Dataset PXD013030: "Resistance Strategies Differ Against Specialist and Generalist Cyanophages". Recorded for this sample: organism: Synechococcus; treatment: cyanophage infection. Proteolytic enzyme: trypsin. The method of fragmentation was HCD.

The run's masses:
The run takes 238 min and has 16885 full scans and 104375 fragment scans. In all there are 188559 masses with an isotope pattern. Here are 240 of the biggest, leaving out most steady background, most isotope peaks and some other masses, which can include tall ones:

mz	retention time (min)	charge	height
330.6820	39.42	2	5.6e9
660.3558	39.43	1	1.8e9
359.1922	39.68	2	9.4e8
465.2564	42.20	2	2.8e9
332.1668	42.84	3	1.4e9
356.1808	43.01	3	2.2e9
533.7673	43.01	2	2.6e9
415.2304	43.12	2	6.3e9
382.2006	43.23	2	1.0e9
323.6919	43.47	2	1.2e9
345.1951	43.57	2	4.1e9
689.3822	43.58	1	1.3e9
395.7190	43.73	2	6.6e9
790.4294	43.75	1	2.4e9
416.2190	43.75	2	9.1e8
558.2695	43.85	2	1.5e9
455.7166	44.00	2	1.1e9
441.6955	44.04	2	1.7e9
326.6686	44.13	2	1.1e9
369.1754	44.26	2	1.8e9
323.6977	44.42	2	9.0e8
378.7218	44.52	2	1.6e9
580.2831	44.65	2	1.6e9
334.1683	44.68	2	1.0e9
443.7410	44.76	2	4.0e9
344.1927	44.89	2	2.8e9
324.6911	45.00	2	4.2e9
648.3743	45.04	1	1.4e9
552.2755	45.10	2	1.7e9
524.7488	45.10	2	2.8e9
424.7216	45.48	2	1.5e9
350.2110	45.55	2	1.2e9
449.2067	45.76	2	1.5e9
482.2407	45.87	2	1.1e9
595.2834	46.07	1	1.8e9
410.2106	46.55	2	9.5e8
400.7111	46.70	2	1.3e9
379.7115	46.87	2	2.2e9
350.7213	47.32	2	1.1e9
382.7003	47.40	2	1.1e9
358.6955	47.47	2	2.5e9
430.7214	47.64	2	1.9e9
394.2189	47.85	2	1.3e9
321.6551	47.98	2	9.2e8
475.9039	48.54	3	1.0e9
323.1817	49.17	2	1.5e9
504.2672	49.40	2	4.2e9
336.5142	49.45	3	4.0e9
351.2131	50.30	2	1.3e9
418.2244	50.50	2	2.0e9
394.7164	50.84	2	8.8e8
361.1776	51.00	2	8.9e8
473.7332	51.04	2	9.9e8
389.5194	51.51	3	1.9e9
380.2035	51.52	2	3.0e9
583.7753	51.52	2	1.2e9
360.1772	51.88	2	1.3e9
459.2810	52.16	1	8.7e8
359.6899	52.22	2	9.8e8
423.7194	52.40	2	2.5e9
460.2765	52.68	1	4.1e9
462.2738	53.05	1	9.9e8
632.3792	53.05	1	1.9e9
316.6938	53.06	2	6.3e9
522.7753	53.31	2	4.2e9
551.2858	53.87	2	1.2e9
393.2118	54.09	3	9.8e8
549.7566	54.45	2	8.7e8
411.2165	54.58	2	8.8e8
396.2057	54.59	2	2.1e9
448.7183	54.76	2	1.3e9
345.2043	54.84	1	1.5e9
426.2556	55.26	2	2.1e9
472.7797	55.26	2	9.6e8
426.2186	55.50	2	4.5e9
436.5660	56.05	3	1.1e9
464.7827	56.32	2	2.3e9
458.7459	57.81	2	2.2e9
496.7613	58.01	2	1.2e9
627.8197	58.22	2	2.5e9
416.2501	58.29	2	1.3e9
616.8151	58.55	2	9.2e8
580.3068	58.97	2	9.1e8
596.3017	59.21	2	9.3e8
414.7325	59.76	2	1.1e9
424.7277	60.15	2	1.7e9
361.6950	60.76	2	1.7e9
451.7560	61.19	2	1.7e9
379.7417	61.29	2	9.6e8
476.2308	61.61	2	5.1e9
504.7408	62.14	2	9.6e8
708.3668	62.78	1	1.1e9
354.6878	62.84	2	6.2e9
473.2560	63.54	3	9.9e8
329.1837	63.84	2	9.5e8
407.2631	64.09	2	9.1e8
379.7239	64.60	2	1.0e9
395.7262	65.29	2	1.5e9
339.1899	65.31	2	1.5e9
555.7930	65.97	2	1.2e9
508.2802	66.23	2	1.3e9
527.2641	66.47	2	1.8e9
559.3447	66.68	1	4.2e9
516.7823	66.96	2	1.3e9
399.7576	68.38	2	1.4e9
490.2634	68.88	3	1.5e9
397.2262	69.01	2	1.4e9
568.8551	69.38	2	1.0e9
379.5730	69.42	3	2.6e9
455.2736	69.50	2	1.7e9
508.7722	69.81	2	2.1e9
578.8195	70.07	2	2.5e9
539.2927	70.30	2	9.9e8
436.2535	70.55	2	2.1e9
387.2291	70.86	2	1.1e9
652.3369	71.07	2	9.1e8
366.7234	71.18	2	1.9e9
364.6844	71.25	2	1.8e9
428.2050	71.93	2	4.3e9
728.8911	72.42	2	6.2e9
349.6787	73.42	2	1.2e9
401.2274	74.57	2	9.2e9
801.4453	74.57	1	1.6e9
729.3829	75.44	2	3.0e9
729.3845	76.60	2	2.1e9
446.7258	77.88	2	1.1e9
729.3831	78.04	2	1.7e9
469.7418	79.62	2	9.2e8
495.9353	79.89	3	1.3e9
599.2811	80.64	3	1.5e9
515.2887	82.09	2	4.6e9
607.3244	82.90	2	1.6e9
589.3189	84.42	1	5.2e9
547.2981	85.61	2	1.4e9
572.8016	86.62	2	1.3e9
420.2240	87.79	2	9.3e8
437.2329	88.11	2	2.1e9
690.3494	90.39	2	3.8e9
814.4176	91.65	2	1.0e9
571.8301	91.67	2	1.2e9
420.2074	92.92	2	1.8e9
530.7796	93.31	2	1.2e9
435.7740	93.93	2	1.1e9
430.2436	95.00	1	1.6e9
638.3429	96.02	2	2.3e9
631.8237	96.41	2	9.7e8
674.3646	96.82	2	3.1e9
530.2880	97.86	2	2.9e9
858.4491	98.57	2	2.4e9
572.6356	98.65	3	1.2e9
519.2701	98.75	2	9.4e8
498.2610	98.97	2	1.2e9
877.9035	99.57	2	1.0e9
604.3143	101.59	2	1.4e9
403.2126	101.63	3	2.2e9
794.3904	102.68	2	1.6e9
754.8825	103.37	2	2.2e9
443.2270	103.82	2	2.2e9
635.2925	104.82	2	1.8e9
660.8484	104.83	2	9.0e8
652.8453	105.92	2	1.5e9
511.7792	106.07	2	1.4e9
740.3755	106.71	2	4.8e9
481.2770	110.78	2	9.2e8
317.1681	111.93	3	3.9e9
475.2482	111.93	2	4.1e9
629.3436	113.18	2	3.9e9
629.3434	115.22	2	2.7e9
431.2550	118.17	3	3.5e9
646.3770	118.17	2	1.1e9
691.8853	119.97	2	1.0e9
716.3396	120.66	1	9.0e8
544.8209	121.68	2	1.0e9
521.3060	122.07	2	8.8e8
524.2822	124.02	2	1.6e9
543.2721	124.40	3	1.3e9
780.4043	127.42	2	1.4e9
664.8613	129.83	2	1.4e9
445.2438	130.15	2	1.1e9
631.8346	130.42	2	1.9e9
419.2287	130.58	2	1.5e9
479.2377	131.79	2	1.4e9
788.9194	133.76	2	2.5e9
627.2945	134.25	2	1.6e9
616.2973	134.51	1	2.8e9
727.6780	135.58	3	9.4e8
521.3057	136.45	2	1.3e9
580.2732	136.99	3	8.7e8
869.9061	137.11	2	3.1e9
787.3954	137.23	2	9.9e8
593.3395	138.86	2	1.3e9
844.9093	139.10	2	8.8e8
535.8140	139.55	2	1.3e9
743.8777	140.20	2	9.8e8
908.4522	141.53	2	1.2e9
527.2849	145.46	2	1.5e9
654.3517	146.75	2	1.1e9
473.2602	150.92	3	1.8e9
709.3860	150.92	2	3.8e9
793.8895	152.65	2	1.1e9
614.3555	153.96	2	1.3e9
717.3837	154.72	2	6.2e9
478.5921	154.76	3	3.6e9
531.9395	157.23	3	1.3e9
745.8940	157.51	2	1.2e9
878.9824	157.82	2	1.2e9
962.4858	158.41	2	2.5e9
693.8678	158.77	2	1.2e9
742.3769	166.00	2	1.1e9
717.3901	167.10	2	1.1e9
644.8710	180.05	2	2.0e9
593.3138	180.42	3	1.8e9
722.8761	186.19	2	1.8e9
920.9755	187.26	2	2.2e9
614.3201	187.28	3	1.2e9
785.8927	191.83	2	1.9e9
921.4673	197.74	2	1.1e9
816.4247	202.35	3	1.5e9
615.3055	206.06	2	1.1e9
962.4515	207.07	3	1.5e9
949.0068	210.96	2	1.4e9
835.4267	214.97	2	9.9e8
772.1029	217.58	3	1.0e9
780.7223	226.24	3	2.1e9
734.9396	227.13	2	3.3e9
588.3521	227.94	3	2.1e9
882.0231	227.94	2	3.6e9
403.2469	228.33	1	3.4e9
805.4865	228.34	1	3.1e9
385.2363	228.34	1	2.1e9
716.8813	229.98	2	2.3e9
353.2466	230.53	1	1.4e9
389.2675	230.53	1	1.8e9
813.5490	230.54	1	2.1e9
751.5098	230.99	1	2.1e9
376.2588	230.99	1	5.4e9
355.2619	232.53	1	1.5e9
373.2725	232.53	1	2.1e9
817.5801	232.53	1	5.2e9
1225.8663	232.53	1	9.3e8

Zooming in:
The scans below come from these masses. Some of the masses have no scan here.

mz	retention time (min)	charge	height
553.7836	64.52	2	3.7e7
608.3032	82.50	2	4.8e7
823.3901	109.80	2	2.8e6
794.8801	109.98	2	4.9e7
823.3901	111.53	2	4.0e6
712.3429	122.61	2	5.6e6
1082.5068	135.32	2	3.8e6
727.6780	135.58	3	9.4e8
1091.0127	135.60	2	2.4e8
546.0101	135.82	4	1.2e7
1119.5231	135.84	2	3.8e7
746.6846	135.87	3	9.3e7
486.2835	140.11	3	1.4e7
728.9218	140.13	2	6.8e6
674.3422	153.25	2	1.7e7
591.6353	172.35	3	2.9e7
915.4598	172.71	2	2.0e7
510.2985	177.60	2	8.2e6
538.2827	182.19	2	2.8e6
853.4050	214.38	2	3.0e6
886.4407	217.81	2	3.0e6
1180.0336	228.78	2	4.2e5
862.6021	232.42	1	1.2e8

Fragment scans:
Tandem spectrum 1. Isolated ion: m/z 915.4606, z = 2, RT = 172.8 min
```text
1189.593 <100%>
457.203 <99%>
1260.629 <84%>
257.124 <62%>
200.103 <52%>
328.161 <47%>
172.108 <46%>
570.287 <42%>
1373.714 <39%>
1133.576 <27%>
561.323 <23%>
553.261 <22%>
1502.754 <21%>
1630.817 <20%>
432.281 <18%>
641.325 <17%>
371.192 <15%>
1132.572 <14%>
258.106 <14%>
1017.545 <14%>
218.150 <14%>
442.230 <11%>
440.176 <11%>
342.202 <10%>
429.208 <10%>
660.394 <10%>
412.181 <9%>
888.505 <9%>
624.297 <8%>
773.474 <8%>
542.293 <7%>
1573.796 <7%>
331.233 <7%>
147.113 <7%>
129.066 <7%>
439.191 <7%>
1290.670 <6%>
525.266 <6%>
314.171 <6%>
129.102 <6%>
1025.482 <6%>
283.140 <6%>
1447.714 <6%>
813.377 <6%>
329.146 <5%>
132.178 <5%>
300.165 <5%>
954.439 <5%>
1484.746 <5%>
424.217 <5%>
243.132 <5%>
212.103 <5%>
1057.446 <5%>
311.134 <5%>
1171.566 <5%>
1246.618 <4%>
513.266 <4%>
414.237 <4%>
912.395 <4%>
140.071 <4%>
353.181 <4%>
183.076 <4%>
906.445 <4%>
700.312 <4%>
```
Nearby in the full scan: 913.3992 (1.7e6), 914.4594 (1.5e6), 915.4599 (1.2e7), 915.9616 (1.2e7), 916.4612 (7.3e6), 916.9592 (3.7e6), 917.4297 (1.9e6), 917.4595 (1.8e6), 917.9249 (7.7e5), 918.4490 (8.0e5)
Candidate: (+57.02)-AAGAELAGDEDLVETIAK
How sure: 0.70
Peak labels:
- y11, 1189.59
- b5, 457.20
- y12, 1260.63
- b3, 257.12
- b2, 200.10
- b4, 328.16
- a2, 172.11
- b6, 570.29
- y13, 1373.71
- y5, 561.32
- y14, 1502.75
- y16, 1630.82
- y4, 432.28
- b7, 641.33
- internal GAEL, 371.19
- y10, 1132.57
- internal GAE, 258.11
- y9, 1017.55
- y2, 218.15
- internal LVE, 342.20
- a5, 429.21
- y6, 660.39
- y8, 888.51
- y7, 773.47
- a6, 542.29
- y15, 1573.80
- y3, 331.23
- y1, 147.11
- b1, 129.07
- b5-H2O, 439.19
- internal AEL, 314.17
- y1-H2O, 129.10
- b9, 813.38
- internal AGAE, 329.15
- a4, 300.17
- y14-H2O, 1484.75
- internal EL, 243.13
- b11, 1057.45
- p-H2O²⁺, 906.45

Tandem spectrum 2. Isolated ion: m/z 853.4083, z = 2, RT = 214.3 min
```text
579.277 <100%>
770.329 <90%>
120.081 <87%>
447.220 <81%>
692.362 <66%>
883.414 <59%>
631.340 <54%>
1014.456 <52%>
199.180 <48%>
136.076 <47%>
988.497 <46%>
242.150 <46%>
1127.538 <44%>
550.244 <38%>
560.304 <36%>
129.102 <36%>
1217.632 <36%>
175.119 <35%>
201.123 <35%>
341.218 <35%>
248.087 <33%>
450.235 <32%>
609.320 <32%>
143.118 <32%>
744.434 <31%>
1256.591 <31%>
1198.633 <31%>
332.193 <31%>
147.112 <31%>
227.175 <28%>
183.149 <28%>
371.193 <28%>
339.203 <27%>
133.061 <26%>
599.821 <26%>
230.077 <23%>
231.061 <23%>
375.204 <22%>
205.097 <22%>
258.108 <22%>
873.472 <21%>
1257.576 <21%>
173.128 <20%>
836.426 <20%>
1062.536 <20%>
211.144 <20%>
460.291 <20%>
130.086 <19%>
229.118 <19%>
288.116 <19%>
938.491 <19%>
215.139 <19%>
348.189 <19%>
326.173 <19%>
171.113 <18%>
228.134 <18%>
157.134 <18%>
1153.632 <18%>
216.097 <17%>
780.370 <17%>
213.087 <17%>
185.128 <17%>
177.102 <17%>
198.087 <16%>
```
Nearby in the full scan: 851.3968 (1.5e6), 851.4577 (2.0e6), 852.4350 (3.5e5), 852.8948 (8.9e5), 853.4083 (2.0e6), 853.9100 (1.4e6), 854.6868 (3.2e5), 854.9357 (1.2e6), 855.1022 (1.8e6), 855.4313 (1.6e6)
Candidate: (-17.03)-QPLQELMLGYSDSNK
How sure: 0.99
Peak labels:
- b5, 579.28
- y7, 770.33
- b6, 692.36
- y8, 883.41
- y9, 1014.46
- imm. Y, 136.08
- y10, 1127.54
- y5, 550.24
- y1-H2O, 129.10
- b4, 450.24
- y11, 1256.59
- y1, 147.11
- internal LQE, 371.19
- internal PLQ, 339.20
- y1-NH3, 130.09
- y3, 348.19

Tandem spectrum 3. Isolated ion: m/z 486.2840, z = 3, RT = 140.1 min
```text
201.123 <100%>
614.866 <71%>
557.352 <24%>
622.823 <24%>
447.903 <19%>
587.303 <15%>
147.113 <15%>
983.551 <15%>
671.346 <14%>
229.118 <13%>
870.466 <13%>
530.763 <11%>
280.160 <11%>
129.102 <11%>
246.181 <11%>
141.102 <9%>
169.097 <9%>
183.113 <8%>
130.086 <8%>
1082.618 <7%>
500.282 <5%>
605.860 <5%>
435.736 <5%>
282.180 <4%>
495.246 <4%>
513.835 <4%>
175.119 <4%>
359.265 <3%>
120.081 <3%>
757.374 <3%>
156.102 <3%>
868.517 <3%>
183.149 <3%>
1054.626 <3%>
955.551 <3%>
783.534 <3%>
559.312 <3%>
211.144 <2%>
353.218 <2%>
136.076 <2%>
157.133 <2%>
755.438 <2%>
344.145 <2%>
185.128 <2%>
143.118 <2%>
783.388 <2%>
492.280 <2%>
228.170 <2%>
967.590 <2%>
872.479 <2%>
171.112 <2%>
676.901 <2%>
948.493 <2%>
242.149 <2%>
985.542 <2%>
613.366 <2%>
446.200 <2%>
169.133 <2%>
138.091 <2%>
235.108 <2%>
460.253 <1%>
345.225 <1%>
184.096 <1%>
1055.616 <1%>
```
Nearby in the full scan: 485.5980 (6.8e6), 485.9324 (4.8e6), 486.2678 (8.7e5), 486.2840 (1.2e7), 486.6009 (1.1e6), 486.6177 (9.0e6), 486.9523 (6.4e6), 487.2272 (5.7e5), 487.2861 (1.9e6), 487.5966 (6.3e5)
Candidate: DLDSSRPTLLLVK
How sure: 0.99
Peak labels:
- a2, 201.12
- y11²⁺, 614.87
- y10²⁺, 557.35
- y1, 147.11
- b2, 229.12
- y1-H2O, 129.10
- y2, 246.18
- y1-NH3, 130.09
- y11-H2O²⁺, 605.86
- y9²⁺, 513.84
- y3, 359.27
- y7, 783.53
- b3, 344.15
- y2-H2O, 228.17
- internal DSSR, 446.20

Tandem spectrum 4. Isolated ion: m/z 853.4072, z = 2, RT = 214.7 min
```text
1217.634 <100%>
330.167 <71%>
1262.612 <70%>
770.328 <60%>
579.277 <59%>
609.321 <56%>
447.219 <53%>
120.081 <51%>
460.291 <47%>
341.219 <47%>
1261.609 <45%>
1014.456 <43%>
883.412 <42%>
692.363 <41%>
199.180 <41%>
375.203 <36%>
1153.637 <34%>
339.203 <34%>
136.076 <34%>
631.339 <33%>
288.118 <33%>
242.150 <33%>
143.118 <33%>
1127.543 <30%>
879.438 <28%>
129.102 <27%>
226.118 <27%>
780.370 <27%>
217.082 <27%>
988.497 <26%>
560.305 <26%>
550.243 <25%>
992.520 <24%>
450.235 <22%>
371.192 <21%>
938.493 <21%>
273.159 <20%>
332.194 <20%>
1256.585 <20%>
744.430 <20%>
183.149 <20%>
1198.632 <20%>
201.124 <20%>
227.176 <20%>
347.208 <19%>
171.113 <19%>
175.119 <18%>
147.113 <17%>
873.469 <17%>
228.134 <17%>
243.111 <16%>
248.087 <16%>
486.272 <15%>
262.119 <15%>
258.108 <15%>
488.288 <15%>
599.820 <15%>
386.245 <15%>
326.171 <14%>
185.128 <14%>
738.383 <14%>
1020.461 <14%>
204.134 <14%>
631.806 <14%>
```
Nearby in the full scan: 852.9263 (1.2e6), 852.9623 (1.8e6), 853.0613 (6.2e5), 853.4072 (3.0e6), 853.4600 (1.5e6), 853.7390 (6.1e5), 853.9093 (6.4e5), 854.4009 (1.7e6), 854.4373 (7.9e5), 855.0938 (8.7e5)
Same precursor as scan 2 and at about the same time. Recurring here: scan 2's b6, y1, y5, y7, y8, y9, y10 and y11.
Candidate: (-17.03)-QPLQELMLGYSDSNK
How sure: 0.99
Peak labels:
- y7, 770.33
- b5, 579.28
- y9, 1014.46
- y8, 883.41
- b6, 692.36
- internal PLQ, 339.20
- imm. Y, 136.08
- y10, 1127.54
- y1-H2O, 129.10
- y5, 550.24
- b4, 450.24
- internal LQE, 371.19
- y11, 1256.59
- y1, 147.11

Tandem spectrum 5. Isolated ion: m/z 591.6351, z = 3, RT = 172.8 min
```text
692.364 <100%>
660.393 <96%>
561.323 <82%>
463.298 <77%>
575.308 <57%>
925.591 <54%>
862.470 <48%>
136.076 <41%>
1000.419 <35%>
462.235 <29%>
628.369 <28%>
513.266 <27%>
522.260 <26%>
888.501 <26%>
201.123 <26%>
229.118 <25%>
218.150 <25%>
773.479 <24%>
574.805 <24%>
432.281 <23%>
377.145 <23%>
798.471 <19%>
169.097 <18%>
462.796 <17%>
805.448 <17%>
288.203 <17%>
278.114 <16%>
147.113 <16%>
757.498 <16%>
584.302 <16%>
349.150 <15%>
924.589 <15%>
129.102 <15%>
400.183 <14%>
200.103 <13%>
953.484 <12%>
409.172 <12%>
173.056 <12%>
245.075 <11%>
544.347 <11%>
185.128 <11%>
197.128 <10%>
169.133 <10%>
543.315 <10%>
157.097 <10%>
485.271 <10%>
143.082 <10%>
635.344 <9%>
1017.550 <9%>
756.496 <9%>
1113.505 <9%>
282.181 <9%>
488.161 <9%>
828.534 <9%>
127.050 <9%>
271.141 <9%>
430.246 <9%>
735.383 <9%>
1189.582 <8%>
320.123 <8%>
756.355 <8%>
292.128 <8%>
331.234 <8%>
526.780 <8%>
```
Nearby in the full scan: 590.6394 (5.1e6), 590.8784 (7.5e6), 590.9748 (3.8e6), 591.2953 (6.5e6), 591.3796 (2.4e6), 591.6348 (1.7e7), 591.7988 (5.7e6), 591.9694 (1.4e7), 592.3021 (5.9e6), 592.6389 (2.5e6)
Candidate: AAGAELAGDEDLVETIAK
How sure: 0.99
Peak labels:
- y6, 660.39
- y5, 561.32
- b11, 1000.42
- b6, 513.27
- y8, 888.50
- y2-NH3, 201.12
- y2, 218.15
- y7, 773.48
- y4, 432.28
- y1, 147.11
- b7, 584.30
- y1-H2O, 129.10
- b5, 400.18
- b3, 200.10
- y5-H2O, 543.32
- a6, 485.27
- b2, 143.08
- y9, 1017.55
- b12, 1113.51
- b4, 271.14
- y11, 1189.58
- b9, 756.36
- y3, 331.23

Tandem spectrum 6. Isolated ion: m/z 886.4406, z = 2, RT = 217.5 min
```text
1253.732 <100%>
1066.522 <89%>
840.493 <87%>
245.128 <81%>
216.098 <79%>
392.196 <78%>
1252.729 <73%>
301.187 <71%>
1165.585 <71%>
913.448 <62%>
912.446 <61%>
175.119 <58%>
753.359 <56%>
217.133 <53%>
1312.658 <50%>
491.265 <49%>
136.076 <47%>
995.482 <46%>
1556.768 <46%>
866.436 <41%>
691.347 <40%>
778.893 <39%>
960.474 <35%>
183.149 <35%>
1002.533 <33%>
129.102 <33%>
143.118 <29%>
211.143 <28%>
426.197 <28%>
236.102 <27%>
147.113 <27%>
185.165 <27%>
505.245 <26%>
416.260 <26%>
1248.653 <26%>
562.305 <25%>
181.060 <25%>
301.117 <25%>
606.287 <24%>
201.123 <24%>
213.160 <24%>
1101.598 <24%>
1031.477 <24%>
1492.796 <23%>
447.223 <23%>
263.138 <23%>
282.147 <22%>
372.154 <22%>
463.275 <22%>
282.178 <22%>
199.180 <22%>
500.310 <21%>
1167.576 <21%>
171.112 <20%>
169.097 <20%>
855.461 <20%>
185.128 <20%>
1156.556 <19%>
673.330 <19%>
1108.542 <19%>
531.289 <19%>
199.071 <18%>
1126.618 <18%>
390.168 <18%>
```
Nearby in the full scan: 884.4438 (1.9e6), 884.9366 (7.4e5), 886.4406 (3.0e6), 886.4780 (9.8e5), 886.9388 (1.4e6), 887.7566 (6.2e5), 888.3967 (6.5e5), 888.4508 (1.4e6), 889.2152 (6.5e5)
Candidate: SQPFFVAEIFTGM(+15.99)PGK
How sure: 0.99
Peak labels:
- y10, 1066.52
- b2, 216.10
- internal PFF, 392.20
- y3, 301.19
- y11, 1165.59
- y7, 753.36
- y12, 1312.66
- internal PFFV, 491.27
- y9, 995.48
- y14, 1556.77
- y8, 866.44
- internal PFFVAE, 691.35
- y14²⁺, 778.89
- y1-H2O, 129.10
- y1, 147.11
- y5, 505.25
- y12-CH4SO, 1248.65
- internal PFFVA, 562.31
- y6, 606.29
- y11-CH4SO, 1101.60
- internal FVAE, 447.22
- b2-NH3, 199.07

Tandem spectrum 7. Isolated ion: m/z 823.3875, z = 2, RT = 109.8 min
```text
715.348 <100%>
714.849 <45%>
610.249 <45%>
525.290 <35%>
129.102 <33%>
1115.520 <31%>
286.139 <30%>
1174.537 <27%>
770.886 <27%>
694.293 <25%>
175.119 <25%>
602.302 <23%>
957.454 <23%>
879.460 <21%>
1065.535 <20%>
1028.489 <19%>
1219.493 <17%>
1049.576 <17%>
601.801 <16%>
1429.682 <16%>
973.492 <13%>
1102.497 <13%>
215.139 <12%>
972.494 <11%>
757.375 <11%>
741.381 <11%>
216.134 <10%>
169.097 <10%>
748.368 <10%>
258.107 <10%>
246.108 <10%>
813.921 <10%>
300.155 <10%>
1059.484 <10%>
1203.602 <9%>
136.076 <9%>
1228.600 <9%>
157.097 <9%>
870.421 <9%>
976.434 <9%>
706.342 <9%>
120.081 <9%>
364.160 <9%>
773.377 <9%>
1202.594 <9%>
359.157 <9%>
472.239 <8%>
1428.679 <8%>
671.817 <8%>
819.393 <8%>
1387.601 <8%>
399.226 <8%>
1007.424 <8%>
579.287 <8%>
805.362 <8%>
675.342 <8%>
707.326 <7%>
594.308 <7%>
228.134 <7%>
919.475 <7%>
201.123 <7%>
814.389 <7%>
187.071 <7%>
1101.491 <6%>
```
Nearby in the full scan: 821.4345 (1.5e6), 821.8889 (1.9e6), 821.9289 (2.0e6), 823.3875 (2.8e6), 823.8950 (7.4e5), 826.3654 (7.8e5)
Candidate: ITQEPEEGD(+57.02)GLWSK
How sure: 0.30
Peak labels:
- y1-H2O, 129.10
- y10, 1174.54
- b2, 215.14
- y2-H2O, 216.13
- y9-H2O, 1059.48
- b4, 472.24
- y7, 819.39
- y12-H2O²⁺, 707.33
- p-H2O²⁺, 814.39

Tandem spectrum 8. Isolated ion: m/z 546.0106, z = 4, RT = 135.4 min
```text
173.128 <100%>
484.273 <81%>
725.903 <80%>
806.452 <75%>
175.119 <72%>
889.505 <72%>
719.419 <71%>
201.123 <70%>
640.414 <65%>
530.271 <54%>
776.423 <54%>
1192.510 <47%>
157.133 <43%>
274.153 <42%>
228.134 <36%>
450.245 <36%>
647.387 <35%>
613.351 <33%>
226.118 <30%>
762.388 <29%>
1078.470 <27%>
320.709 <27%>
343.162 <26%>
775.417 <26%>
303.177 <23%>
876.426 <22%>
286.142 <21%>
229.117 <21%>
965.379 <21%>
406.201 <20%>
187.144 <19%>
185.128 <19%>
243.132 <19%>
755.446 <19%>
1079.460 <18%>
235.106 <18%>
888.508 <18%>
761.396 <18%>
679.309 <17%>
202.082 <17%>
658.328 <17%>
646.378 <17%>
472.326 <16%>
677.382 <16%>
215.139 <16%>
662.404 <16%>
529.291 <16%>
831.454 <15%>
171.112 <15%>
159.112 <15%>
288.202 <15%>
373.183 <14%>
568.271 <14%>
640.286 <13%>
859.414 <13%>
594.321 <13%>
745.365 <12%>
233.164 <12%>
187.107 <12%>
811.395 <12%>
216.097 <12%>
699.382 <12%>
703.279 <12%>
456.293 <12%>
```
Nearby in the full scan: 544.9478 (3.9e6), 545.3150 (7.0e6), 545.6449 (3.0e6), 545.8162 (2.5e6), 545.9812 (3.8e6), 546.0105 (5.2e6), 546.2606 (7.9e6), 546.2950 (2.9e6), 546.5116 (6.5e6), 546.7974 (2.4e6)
Candidate: GGLDFTKDDENINSQPFQR
How sure: 0.99
Peak labels:
- y1, 175.12
- y4-NH3, 530.27
- b11, 1192.51
- y4²⁺, 274.15
- b3, 228.13
- y3, 450.25
- y6, 762.39
- b10, 1078.47
- b4, 343.16
- y2, 303.18
- y7, 876.43
- internal GLD, 286.14
- y5-NH3, 658.33
- y4-H2O, 529.29
- y6-NH3²⁺, 373.18
- y6-NH3, 745.37

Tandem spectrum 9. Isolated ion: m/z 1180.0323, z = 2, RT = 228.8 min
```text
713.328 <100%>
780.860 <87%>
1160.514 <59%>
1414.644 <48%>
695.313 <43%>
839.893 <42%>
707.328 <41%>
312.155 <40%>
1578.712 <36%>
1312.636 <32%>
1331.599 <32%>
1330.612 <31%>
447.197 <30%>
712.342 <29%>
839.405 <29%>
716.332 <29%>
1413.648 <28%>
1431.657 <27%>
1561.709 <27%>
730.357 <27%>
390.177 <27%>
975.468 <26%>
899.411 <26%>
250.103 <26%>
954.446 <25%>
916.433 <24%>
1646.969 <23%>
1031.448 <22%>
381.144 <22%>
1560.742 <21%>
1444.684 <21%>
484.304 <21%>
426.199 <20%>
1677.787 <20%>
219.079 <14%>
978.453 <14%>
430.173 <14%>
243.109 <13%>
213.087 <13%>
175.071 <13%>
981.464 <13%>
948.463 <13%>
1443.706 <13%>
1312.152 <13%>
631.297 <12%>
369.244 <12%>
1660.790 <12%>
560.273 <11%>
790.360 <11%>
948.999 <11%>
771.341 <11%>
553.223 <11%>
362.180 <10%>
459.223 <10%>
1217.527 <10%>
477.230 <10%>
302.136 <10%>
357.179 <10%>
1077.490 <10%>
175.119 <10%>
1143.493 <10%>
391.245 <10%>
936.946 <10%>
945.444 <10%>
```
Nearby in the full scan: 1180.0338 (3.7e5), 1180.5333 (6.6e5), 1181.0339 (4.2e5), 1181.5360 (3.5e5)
Candidate: AGNFGPSVWDEGLTFVETAMSSG
How sure: 0.99
Peak labels:
- b8-NH3, 713.33
- b11, 1160.51
- b14-NH3, 1414.64
- b15, 1578.71
- b13, 1330.61
- b5, 447.20
- b8-H2O, 712.34
- b14-H2O, 1413.65
- b14, 1431.66
- b15-NH3, 1561.71
- b8, 730.36
- b4, 390.18
- b9-NH3, 899.41
- y3, 250.10
- b9, 916.43
- b10, 1031.45
- y4, 381.14
- b16, 1677.79
- internal MS, 219.08
- b5-NH3, 430.17
- b3, 243.11
- internal SS, 175.07
- b16-NH3, 1660.79
- y6, 553.22
- a4, 362.18
- b12, 1217.53
- internal TFVE, 477.23
- internal ETA, 302.14

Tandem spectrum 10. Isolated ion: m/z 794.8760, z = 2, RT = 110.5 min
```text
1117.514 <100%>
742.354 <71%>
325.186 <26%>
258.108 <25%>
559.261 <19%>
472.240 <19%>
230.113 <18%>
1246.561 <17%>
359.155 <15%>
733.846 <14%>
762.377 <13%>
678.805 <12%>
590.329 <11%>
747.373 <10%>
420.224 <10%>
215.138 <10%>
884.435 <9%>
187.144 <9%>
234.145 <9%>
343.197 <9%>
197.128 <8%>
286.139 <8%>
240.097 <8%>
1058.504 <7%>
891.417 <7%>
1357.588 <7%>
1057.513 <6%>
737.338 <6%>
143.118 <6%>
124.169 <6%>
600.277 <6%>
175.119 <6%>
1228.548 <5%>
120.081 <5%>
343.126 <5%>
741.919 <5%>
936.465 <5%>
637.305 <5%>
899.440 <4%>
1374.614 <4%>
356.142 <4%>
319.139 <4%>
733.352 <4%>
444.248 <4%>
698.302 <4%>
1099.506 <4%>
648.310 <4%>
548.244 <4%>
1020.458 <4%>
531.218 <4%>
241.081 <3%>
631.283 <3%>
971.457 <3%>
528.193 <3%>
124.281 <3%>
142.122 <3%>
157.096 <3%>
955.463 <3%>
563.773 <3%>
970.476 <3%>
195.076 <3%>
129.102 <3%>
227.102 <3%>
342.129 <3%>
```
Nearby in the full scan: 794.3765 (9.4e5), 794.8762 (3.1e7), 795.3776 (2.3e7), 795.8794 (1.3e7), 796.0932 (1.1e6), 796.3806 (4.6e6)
Candidate: ITQEPEEGDGLWSK
How sure: 0.99
Peak labels:
- y10, 1117.51
- b3-H2O, 325.19
- internal QE, 258.11
- y10²⁺, 559.26
- b4, 472.24
- internal TQ, 230.11
- y11, 1246.56
- internal TQE, 359.16
- y7, 762.38
- y12-H2O²⁺, 678.81
- y5, 590.33
- y3, 420.22
- b2, 215.14
- a2, 187.14
- y2, 234.15
- b3, 343.20
- b2-H2O, 197.13
- internal DGL, 286.14
- internal QE-H2O, 240.10
- y8, 891.42
- y12-NH3, 1357.59
- y11-H2O, 1228.55
- y12, 1374.61
- internal EPE, 356.14
- y10-H2O, 1099.51
- y9, 1020.46
- internal PEEGD, 528.19
- y1-H2O, 129.10
- internal EP, 227.10

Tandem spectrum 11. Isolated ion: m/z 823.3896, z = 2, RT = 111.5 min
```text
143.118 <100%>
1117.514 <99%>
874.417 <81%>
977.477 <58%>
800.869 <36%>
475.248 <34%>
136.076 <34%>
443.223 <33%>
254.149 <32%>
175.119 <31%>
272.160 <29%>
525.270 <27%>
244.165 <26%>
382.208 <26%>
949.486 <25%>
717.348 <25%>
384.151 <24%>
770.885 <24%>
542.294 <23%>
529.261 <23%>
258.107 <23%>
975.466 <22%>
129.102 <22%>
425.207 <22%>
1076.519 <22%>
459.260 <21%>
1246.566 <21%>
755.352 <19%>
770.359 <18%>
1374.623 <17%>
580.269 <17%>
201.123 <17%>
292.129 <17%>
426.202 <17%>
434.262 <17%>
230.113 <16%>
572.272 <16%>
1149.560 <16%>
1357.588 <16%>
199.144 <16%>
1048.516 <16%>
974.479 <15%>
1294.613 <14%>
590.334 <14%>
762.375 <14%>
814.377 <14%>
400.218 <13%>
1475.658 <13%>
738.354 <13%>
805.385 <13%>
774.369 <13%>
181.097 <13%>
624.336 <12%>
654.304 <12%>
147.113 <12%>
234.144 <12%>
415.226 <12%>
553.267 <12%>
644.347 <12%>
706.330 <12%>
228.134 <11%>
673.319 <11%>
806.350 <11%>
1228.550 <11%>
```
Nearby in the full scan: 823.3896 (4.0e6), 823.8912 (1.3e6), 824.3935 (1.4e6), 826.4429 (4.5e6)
Against scan 10, this peptide measures about 57.03 Da heavier. Shared peaks include that scan's y2, y5, y7, y10, y11 and y12. Shifted by that mass: scan 10's b2 to 272.16, b3 to 400.22, b4 to 529.26.
Candidate: (+57.02)-ITQEPEEGDGLWSK
How sure: 0.85
Peak labels:
- a1, 143.12
- y10, 1117.51
- b2-H2O, 254.15
- b2, 272.16
- a2, 244.17
- b3-H2O, 382.21
- b4, 529.26
- y1-H2O, 129.10
- y11, 1246.57
- b6, 755.35
- y12, 1374.62
- y12-NH3, 1357.59
- y5, 590.33
- y7, 762.38
- p-H2O²⁺, 814.38
- b3, 400.22
- y13, 1475.66
- y1, 147.11
- y2, 234.14
- y11-H2O, 1228.55

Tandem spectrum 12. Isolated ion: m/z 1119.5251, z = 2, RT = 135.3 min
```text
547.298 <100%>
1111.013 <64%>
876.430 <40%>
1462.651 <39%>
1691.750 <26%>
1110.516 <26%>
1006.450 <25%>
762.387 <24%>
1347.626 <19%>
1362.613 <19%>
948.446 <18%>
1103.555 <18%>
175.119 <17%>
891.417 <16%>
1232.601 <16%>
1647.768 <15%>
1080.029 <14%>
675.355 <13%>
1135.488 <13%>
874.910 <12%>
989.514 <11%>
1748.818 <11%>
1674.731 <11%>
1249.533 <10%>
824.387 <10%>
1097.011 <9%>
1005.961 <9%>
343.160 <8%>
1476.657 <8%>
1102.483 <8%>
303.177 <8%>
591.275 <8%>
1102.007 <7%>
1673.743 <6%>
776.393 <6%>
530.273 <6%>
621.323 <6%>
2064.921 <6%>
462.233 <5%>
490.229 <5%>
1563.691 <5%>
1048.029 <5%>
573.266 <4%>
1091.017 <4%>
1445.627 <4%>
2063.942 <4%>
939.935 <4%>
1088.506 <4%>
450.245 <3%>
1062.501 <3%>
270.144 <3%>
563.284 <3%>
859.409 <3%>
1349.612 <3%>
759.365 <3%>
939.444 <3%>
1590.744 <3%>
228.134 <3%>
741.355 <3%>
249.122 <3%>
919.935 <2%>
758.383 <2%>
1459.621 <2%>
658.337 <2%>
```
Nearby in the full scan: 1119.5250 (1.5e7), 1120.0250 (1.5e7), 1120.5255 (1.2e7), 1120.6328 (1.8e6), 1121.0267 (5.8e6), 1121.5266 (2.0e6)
Against scan 8, the neutral mass is about 57.02 Da heavier. Shared peaks include scan 8's b3, b4, y1, y2, y3, y6 and y7. Moved by the same mass: scan 8's b10 to 1135.49, b11 to 1249.53.
Candidate: GGLDFTK(+57.02)DDENINSQPFQR
How sure: 0.90
Peak labels:
- y4, 547.30
- p-NH3²⁺, 1111.01
- y7, 876.43
- y12, 1462.65
- b15, 1691.75
- p-H2O²⁺, 1110.52
- b9, 1006.45
- y6, 762.39
- y11, 1347.63
- b12, 1362.61
- y15²⁺, 948.45
- y9, 1103.56
- y1, 175.12
- b8, 891.42
- y10, 1232.60
- y13, 1647.77
- y5, 675.36
- b10, 1135.49
- y14²⁺, 874.91
- y8, 989.51
- y14, 1748.82
- b15-NH3, 1674.73
- b11, 1249.53
- y13²⁺, 824.39
- y16²⁺, 1005.96
- b4, 343.16
- b13, 1476.66
- y2, 303.18
- b6, 591.28
- b15-H2O, 1673.74
- b7, 776.39
- y4-NH3, 530.27
- a5, 462.23
- b5, 490.23
- b14, 1563.69
- b6-H2O, 573.27
- y18²⁺, 1091.02
- y12-NH3, 1445.63
- b18, 2063.94
- y15-NH3²⁺, 939.94
- y3, 450.25
- y17²⁺, 1062.50
- a6, 563.28
- y7-NH3, 859.41
- b7-NH3, 759.37
- y15-H2O²⁺, 939.44
- b3, 228.13
- internal FT, 249.12
- b7-H2O, 758.38
- b13-NH3, 1459.62

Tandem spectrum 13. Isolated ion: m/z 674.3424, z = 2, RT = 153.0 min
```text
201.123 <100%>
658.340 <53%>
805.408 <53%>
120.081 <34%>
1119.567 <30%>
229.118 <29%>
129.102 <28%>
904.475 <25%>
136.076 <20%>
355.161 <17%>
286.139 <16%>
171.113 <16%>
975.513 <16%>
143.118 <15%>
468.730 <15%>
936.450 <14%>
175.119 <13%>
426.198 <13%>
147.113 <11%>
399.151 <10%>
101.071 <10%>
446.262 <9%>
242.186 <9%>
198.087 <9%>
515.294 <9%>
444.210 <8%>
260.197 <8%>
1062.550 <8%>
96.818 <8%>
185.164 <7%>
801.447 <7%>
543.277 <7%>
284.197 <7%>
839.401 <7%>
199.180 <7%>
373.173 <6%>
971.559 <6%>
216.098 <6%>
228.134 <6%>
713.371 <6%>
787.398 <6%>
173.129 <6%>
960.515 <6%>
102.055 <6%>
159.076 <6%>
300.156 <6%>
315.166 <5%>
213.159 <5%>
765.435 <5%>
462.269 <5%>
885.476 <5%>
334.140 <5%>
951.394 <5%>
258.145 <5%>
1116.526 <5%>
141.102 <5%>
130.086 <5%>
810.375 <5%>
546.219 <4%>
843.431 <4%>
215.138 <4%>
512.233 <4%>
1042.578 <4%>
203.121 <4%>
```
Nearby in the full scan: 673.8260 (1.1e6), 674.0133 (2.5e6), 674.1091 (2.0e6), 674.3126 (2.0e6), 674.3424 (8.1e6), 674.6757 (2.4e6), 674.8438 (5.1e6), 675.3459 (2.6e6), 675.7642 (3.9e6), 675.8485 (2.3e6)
Candidate: DIGSAVFPDADLK
How sure: 0.99
Peak labels:
- a2, 201.12
- y6, 658.34
- y7, 805.41
- imm. F, 120.08
- y11, 1119.57
- b2, 229.12
- y1-H2O, 129.10
- y8, 904.48
- b4-H2O, 355.16
- b3, 286.14
- internal IG, 171.11
- y9, 975.51
- internal IG-CO, 143.12
- b5-H2O, 426.20
- y1, 147.11
- internal PDAD, 399.15
- y4, 446.26
- y2-H2O, 242.19
- internal GSA-H2O, 198.09
- b5, 444.21
- y2, 260.20
- y10, 1062.55
- b6, 543.28
- b4, 373.17
- internal GSA, 216.10
- b8, 787.40
- internal SA, 159.08
- internal ADL, 300.16
- internal GSAV, 315.17
- a3, 258.15
- y1-NH3, 130.09
- internal PDADL, 512.23

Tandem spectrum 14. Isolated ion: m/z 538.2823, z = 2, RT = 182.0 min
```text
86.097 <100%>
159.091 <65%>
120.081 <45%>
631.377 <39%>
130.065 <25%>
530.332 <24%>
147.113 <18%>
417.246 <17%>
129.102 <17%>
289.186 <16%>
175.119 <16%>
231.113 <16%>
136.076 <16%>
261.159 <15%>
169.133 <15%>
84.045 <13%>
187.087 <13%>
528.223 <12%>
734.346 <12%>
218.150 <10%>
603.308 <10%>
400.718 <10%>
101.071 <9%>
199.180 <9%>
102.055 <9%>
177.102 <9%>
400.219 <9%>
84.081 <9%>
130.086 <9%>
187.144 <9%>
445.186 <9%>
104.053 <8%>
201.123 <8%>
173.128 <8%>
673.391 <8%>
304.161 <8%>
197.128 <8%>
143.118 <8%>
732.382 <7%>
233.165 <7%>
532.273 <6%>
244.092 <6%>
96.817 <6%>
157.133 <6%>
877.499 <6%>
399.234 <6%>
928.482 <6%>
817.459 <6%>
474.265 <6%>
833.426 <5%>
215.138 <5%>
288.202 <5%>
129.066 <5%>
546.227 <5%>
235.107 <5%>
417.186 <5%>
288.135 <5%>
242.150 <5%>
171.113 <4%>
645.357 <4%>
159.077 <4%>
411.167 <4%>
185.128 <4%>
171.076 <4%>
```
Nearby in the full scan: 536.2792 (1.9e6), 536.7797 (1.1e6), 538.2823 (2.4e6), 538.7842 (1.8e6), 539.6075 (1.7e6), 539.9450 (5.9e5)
Candidate: (-17.03)-QFWTLQAAK
How sure: 0.99
Peak labels:
- imm. L/I, 86.10
- imm. W, 159.09
- imm. F, 120.08
- y6, 631.38
- y5, 530.33
- y1, 147.11
- y4, 417.25
- y1-H2O, 129.10
- y3, 289.19
- a2, 231.11
- a1, 84.05
- b4-H2O, 528.22
- y2, 218.15
- y7-NH3²⁺, 400.72
- imm. Q, 101.07
- y4-NH3, 400.22
- imm. K-NH3, 84.08
- y1-NH3, 130.09
- internal TL-CO, 187.14
- b3, 445.19
- y2-NH3, 201.12
- internal TL-H2O, 197.13
- y4-H2O, 399.23
- y7, 817.46
- internal TL, 215.14
- b4, 546.23
- a3, 417.19
- internal WT, 288.14
- internal LQ, 242.15

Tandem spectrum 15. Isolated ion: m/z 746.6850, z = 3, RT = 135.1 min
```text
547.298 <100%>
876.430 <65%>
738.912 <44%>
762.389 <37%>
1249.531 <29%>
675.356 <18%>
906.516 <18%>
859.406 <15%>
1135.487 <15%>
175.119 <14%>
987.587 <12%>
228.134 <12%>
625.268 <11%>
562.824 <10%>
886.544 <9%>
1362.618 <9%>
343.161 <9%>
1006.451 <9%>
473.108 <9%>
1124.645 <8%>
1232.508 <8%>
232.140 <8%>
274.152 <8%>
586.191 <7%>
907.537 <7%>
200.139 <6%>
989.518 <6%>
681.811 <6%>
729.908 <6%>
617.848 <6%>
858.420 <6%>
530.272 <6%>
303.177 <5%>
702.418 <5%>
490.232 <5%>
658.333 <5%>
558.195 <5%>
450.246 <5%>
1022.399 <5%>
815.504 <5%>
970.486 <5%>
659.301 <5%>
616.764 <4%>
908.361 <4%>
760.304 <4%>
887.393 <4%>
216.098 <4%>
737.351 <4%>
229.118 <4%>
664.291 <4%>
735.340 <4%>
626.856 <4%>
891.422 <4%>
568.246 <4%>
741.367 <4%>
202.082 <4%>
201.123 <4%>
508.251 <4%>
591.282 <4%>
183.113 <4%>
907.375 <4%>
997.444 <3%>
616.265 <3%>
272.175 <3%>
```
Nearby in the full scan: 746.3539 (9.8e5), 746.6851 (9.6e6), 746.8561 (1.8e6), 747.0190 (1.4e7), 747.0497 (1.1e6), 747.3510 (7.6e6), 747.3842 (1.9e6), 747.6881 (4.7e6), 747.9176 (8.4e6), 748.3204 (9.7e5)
Candidate: GGLDFTK(+57.02)DDENINSQPFQR
How sure: 0.50
Close rivals: GGLDFTKD(+57.02)DENINSQPFQR, 0.20
Positional isomers that this scan does not fully resolve.
Peak labels (first sequence):
- y4, 547.30
- y7, 876.43
- y6, 762.39
- b11, 1249.53
- y5, 675.36
- y7-NH3, 859.41
- b10, 1135.49
- y1, 175.12
- b3, 228.13
- b11²⁺, 625.27
- b12, 1362.62
- b4, 343.16
- b9, 1006.45
- b11-NH3, 1232.51
- y4²⁺, 274.15
- a3, 200.14
- y8, 989.52
- b12²⁺, 681.81
- y7-H2O, 858.42
- y4-NH3, 530.27
- y2, 303.18
- b5, 490.23
- y5-NH3, 658.33
- y3, 450.25
- b11-H2O²⁺ iso1, 616.76
- internal SQ, 216.10
- internal LD, 229.12
- b8, 891.42
- b10²⁺, 568.25
- internal NS, 202.08
- internal LD-CO, 201.12
- b6, 591.28
- y16-NH3²⁺, 997.44
- b11-H2O²⁺, 616.27

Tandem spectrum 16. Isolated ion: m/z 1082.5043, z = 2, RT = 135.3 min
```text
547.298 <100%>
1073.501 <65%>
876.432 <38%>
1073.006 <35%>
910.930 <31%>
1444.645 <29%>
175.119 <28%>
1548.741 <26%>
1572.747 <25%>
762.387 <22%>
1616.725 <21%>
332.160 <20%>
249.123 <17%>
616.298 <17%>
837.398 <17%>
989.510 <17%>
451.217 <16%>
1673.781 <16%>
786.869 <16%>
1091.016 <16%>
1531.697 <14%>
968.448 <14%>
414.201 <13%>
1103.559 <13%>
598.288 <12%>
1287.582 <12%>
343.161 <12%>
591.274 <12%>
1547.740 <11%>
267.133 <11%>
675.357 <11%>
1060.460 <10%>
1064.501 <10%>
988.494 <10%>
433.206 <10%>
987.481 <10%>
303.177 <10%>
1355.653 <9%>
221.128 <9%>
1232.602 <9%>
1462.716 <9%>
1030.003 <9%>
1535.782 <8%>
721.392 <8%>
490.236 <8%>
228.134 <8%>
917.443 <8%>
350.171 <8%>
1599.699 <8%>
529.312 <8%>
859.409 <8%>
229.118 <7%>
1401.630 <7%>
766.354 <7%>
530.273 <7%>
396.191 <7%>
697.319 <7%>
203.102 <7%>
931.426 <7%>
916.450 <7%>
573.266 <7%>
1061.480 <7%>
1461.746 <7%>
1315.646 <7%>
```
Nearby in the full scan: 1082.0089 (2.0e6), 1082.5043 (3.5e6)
Candidate: no confident match

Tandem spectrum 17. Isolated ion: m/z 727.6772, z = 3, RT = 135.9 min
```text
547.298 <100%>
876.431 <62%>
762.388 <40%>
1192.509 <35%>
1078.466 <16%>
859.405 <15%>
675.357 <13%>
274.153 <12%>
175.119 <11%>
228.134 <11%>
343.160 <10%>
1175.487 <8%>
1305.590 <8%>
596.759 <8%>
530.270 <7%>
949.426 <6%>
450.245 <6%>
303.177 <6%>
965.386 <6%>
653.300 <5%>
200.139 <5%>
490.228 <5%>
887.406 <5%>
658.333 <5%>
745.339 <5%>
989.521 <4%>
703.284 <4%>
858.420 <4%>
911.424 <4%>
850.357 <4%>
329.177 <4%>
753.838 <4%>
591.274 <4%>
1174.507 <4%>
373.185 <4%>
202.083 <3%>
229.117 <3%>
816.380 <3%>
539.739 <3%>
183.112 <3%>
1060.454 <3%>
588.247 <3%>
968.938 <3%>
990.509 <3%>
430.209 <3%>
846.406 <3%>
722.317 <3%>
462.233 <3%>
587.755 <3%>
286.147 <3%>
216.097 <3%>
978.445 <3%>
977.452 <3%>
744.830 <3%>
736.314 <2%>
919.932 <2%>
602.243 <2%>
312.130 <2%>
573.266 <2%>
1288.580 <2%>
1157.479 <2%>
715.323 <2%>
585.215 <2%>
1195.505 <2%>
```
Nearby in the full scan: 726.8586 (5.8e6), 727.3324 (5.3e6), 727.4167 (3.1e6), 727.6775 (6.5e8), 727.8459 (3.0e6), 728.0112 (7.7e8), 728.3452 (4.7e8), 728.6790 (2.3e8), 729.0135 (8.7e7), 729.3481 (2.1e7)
Same neutral mass as scan 8, in a different charge state and at about the same time. Recurring here: that scan's b10, b11, y1, y2, y3, y4²⁺, y6 and y7.
Candidate: GGLDFTKDDENINSQPFQR
How sure: 0.99
Peak labels:
- y4, 547.30
- y7, 876.43
- y6, 762.39
- b11, 1192.51
- b10, 1078.47
- y7-NH3, 859.41
- y5, 675.36
- y4²⁺, 274.15
- y1, 175.12
- b3, 228.13
- b4, 343.16
- b11-NH3, 1175.49
- b12, 1305.59
- b11²⁺, 596.76
- y4-NH3, 530.27
- b9, 949.43
- y3, 450.25
- y2, 303.18
- b12²⁺, 653.30
- a3, 200.14
- b5, 490.23
- y5-NH3, 658.33
- y8, 989.52
- y7-H2O, 858.42
- y15-NH3²⁺, 911.42
- b14²⁺, 753.84
- b6, 591.27
- b11-H2O, 1174.51
- y6-NH3²⁺, 373.19
- internal NS, 202.08
- internal LD, 229.12
- b8-H2O, 816.38
- b10²⁺, 539.74
- b10-H2O, 1060.45
- b11-NH3²⁺, 588.25
- y16-NH3²⁺, 968.94
- y7-NH3²⁺, 430.21
- y14²⁺, 846.41
- a5, 462.23
- b11-H2O²⁺, 587.76
- y2-NH3, 286.15
- internal SQ, 216.10
- y16²⁺, 977.45
- b14-H2O²⁺, 744.83
- y15²⁺, 919.93
- b6-H2O, 573.27

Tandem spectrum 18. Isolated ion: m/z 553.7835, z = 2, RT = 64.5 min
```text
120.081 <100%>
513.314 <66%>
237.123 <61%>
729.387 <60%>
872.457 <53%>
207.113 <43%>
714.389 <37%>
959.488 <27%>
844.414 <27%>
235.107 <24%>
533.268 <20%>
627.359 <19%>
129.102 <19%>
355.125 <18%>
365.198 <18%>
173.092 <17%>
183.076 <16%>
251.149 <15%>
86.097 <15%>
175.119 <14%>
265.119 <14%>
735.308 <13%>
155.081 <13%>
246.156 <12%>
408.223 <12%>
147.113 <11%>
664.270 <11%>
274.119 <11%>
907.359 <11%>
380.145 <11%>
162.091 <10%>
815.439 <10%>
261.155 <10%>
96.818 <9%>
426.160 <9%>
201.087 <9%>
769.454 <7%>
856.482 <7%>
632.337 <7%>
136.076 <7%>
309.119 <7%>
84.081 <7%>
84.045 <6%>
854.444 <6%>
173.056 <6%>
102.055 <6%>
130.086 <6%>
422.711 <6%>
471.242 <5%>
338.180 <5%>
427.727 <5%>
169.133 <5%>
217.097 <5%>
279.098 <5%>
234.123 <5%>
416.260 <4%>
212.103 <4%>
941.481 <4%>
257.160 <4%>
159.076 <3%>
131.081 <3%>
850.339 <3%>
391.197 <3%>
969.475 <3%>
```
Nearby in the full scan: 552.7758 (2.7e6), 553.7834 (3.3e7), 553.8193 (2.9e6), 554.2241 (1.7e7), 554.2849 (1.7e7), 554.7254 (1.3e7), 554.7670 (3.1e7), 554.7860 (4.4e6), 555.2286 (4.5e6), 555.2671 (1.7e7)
Candidate: FSGTSNPGLAR
How sure: 0.99
Peak labels:
- imm. F, 120.08
- y5, 513.31
- y9, 872.46
- a2, 207.11
- y7, 714.39
- y10, 959.49
- b2, 235.11
- y6, 627.36
- imm. L/I, 86.10
- y1, 175.12
- internal PG, 155.08
- y2, 246.16
- y8²⁺, 408.22
- b3-H2O, 274.12
- y8, 815.44
- y9-H2O, 854.44
- y10-H2O²⁺, 471.24
- y9-H2O²⁺, 427.73
- b2-H2O, 217.10
- y4, 416.26
- internal NP, 212.10
- y10-H2O, 941.48
- y5²⁺, 257.16
- internal GT, 159.08
- internal GT-CO, 131.08

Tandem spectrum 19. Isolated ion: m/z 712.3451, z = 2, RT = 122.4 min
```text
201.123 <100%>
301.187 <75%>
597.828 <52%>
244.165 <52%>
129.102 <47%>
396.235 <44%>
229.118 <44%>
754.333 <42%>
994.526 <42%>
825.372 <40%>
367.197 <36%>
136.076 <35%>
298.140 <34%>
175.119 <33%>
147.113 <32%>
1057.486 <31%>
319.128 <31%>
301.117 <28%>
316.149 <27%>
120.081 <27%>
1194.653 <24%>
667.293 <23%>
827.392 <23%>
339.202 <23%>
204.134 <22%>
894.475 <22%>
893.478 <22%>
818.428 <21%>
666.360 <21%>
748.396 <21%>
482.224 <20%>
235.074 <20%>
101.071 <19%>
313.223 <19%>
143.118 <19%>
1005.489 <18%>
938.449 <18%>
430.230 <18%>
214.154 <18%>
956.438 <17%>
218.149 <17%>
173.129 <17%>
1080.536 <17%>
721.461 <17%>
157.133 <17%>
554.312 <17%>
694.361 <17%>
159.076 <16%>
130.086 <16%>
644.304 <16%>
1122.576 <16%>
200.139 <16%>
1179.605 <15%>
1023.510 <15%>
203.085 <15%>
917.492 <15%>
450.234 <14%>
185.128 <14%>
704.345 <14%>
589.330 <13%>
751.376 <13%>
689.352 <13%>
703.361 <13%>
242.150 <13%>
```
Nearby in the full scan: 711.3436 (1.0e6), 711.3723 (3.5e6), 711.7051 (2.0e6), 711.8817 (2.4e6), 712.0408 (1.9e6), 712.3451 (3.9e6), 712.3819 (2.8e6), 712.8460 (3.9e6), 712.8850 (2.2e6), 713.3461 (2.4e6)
Candidate: (-17.03)-QGVVTEEM(+15.99)AYVAK
How sure: 0.90
Peak labels:
- y2-NH3, 201.12
- y1-H2O, 129.10
- b4, 367.20
- imm. Y, 136.08
- y1, 147.11
- y9, 1057.49
- y7, 827.39
- a4, 339.20
- imm. Q, 101.07
- y8, 956.44
- y2, 218.15
- y1-NH3, 130.09
- y2-H2O, 200.14
- b5-H2O, 450.23

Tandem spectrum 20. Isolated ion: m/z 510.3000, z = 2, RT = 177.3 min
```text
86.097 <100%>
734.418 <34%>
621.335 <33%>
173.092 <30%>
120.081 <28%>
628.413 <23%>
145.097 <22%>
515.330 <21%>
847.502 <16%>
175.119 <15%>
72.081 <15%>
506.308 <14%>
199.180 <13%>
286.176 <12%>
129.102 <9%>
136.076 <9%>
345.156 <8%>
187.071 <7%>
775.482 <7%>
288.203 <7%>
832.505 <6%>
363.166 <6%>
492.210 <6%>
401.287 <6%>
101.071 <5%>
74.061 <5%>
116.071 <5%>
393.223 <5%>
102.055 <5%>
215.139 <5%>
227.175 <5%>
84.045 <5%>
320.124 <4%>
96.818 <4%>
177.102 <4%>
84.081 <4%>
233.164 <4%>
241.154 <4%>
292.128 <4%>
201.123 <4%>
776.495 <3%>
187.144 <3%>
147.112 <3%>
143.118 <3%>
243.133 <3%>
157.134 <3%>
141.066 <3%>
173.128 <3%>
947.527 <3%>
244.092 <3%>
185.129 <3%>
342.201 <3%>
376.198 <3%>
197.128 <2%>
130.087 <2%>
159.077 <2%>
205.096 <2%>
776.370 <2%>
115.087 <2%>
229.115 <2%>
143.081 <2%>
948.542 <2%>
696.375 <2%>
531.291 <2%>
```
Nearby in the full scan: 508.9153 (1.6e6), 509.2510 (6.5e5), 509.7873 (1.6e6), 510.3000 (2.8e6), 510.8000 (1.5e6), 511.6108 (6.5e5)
Candidate: not identified

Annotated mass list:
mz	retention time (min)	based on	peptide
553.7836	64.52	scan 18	FSGTSNPGLAR
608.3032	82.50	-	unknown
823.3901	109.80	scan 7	ITQEPEEGD(+57.02)GLWSK (only a guess)
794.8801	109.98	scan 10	ITQEPEEGDGLWSK
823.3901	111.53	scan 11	(+57.02)-ITQEPEEGDGLWSK
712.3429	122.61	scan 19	(-17.03)-QGVVTEEM(+15.99)AYVAK
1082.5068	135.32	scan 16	unknown
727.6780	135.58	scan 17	GGLDFTKDDENINSQPFQR
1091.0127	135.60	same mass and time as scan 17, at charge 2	GGLDFTKDDENINSQPFQR
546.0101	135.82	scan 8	GGLDFTKDDENINSQPFQR
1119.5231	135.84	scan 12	GGLDFTK(+57.02)DDENINSQPFQR
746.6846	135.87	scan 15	GGLDFTK(+57.02)DDENINSQPFQR (only a guess)
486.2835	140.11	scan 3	DLDSSRPTLLLVK
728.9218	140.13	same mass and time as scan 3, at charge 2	DLDSSRPTLLLVK
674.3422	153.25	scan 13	DIGSAVFPDADLK
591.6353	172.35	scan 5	AAGAELAGDEDLVETIAK
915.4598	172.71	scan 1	(+57.02)-AAGAELAGDEDLVETIAK (uncertain)
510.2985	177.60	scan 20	unknown
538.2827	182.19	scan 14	(-17.03)-QFWTLQAAK
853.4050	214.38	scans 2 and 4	(-17.03)-QPLQELMLGYSDSNK
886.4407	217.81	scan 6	SQPFFVAEIFTGM(+15.99)PGK
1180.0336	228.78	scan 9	AGNFGPSVWDEGLTFVETAMSSG
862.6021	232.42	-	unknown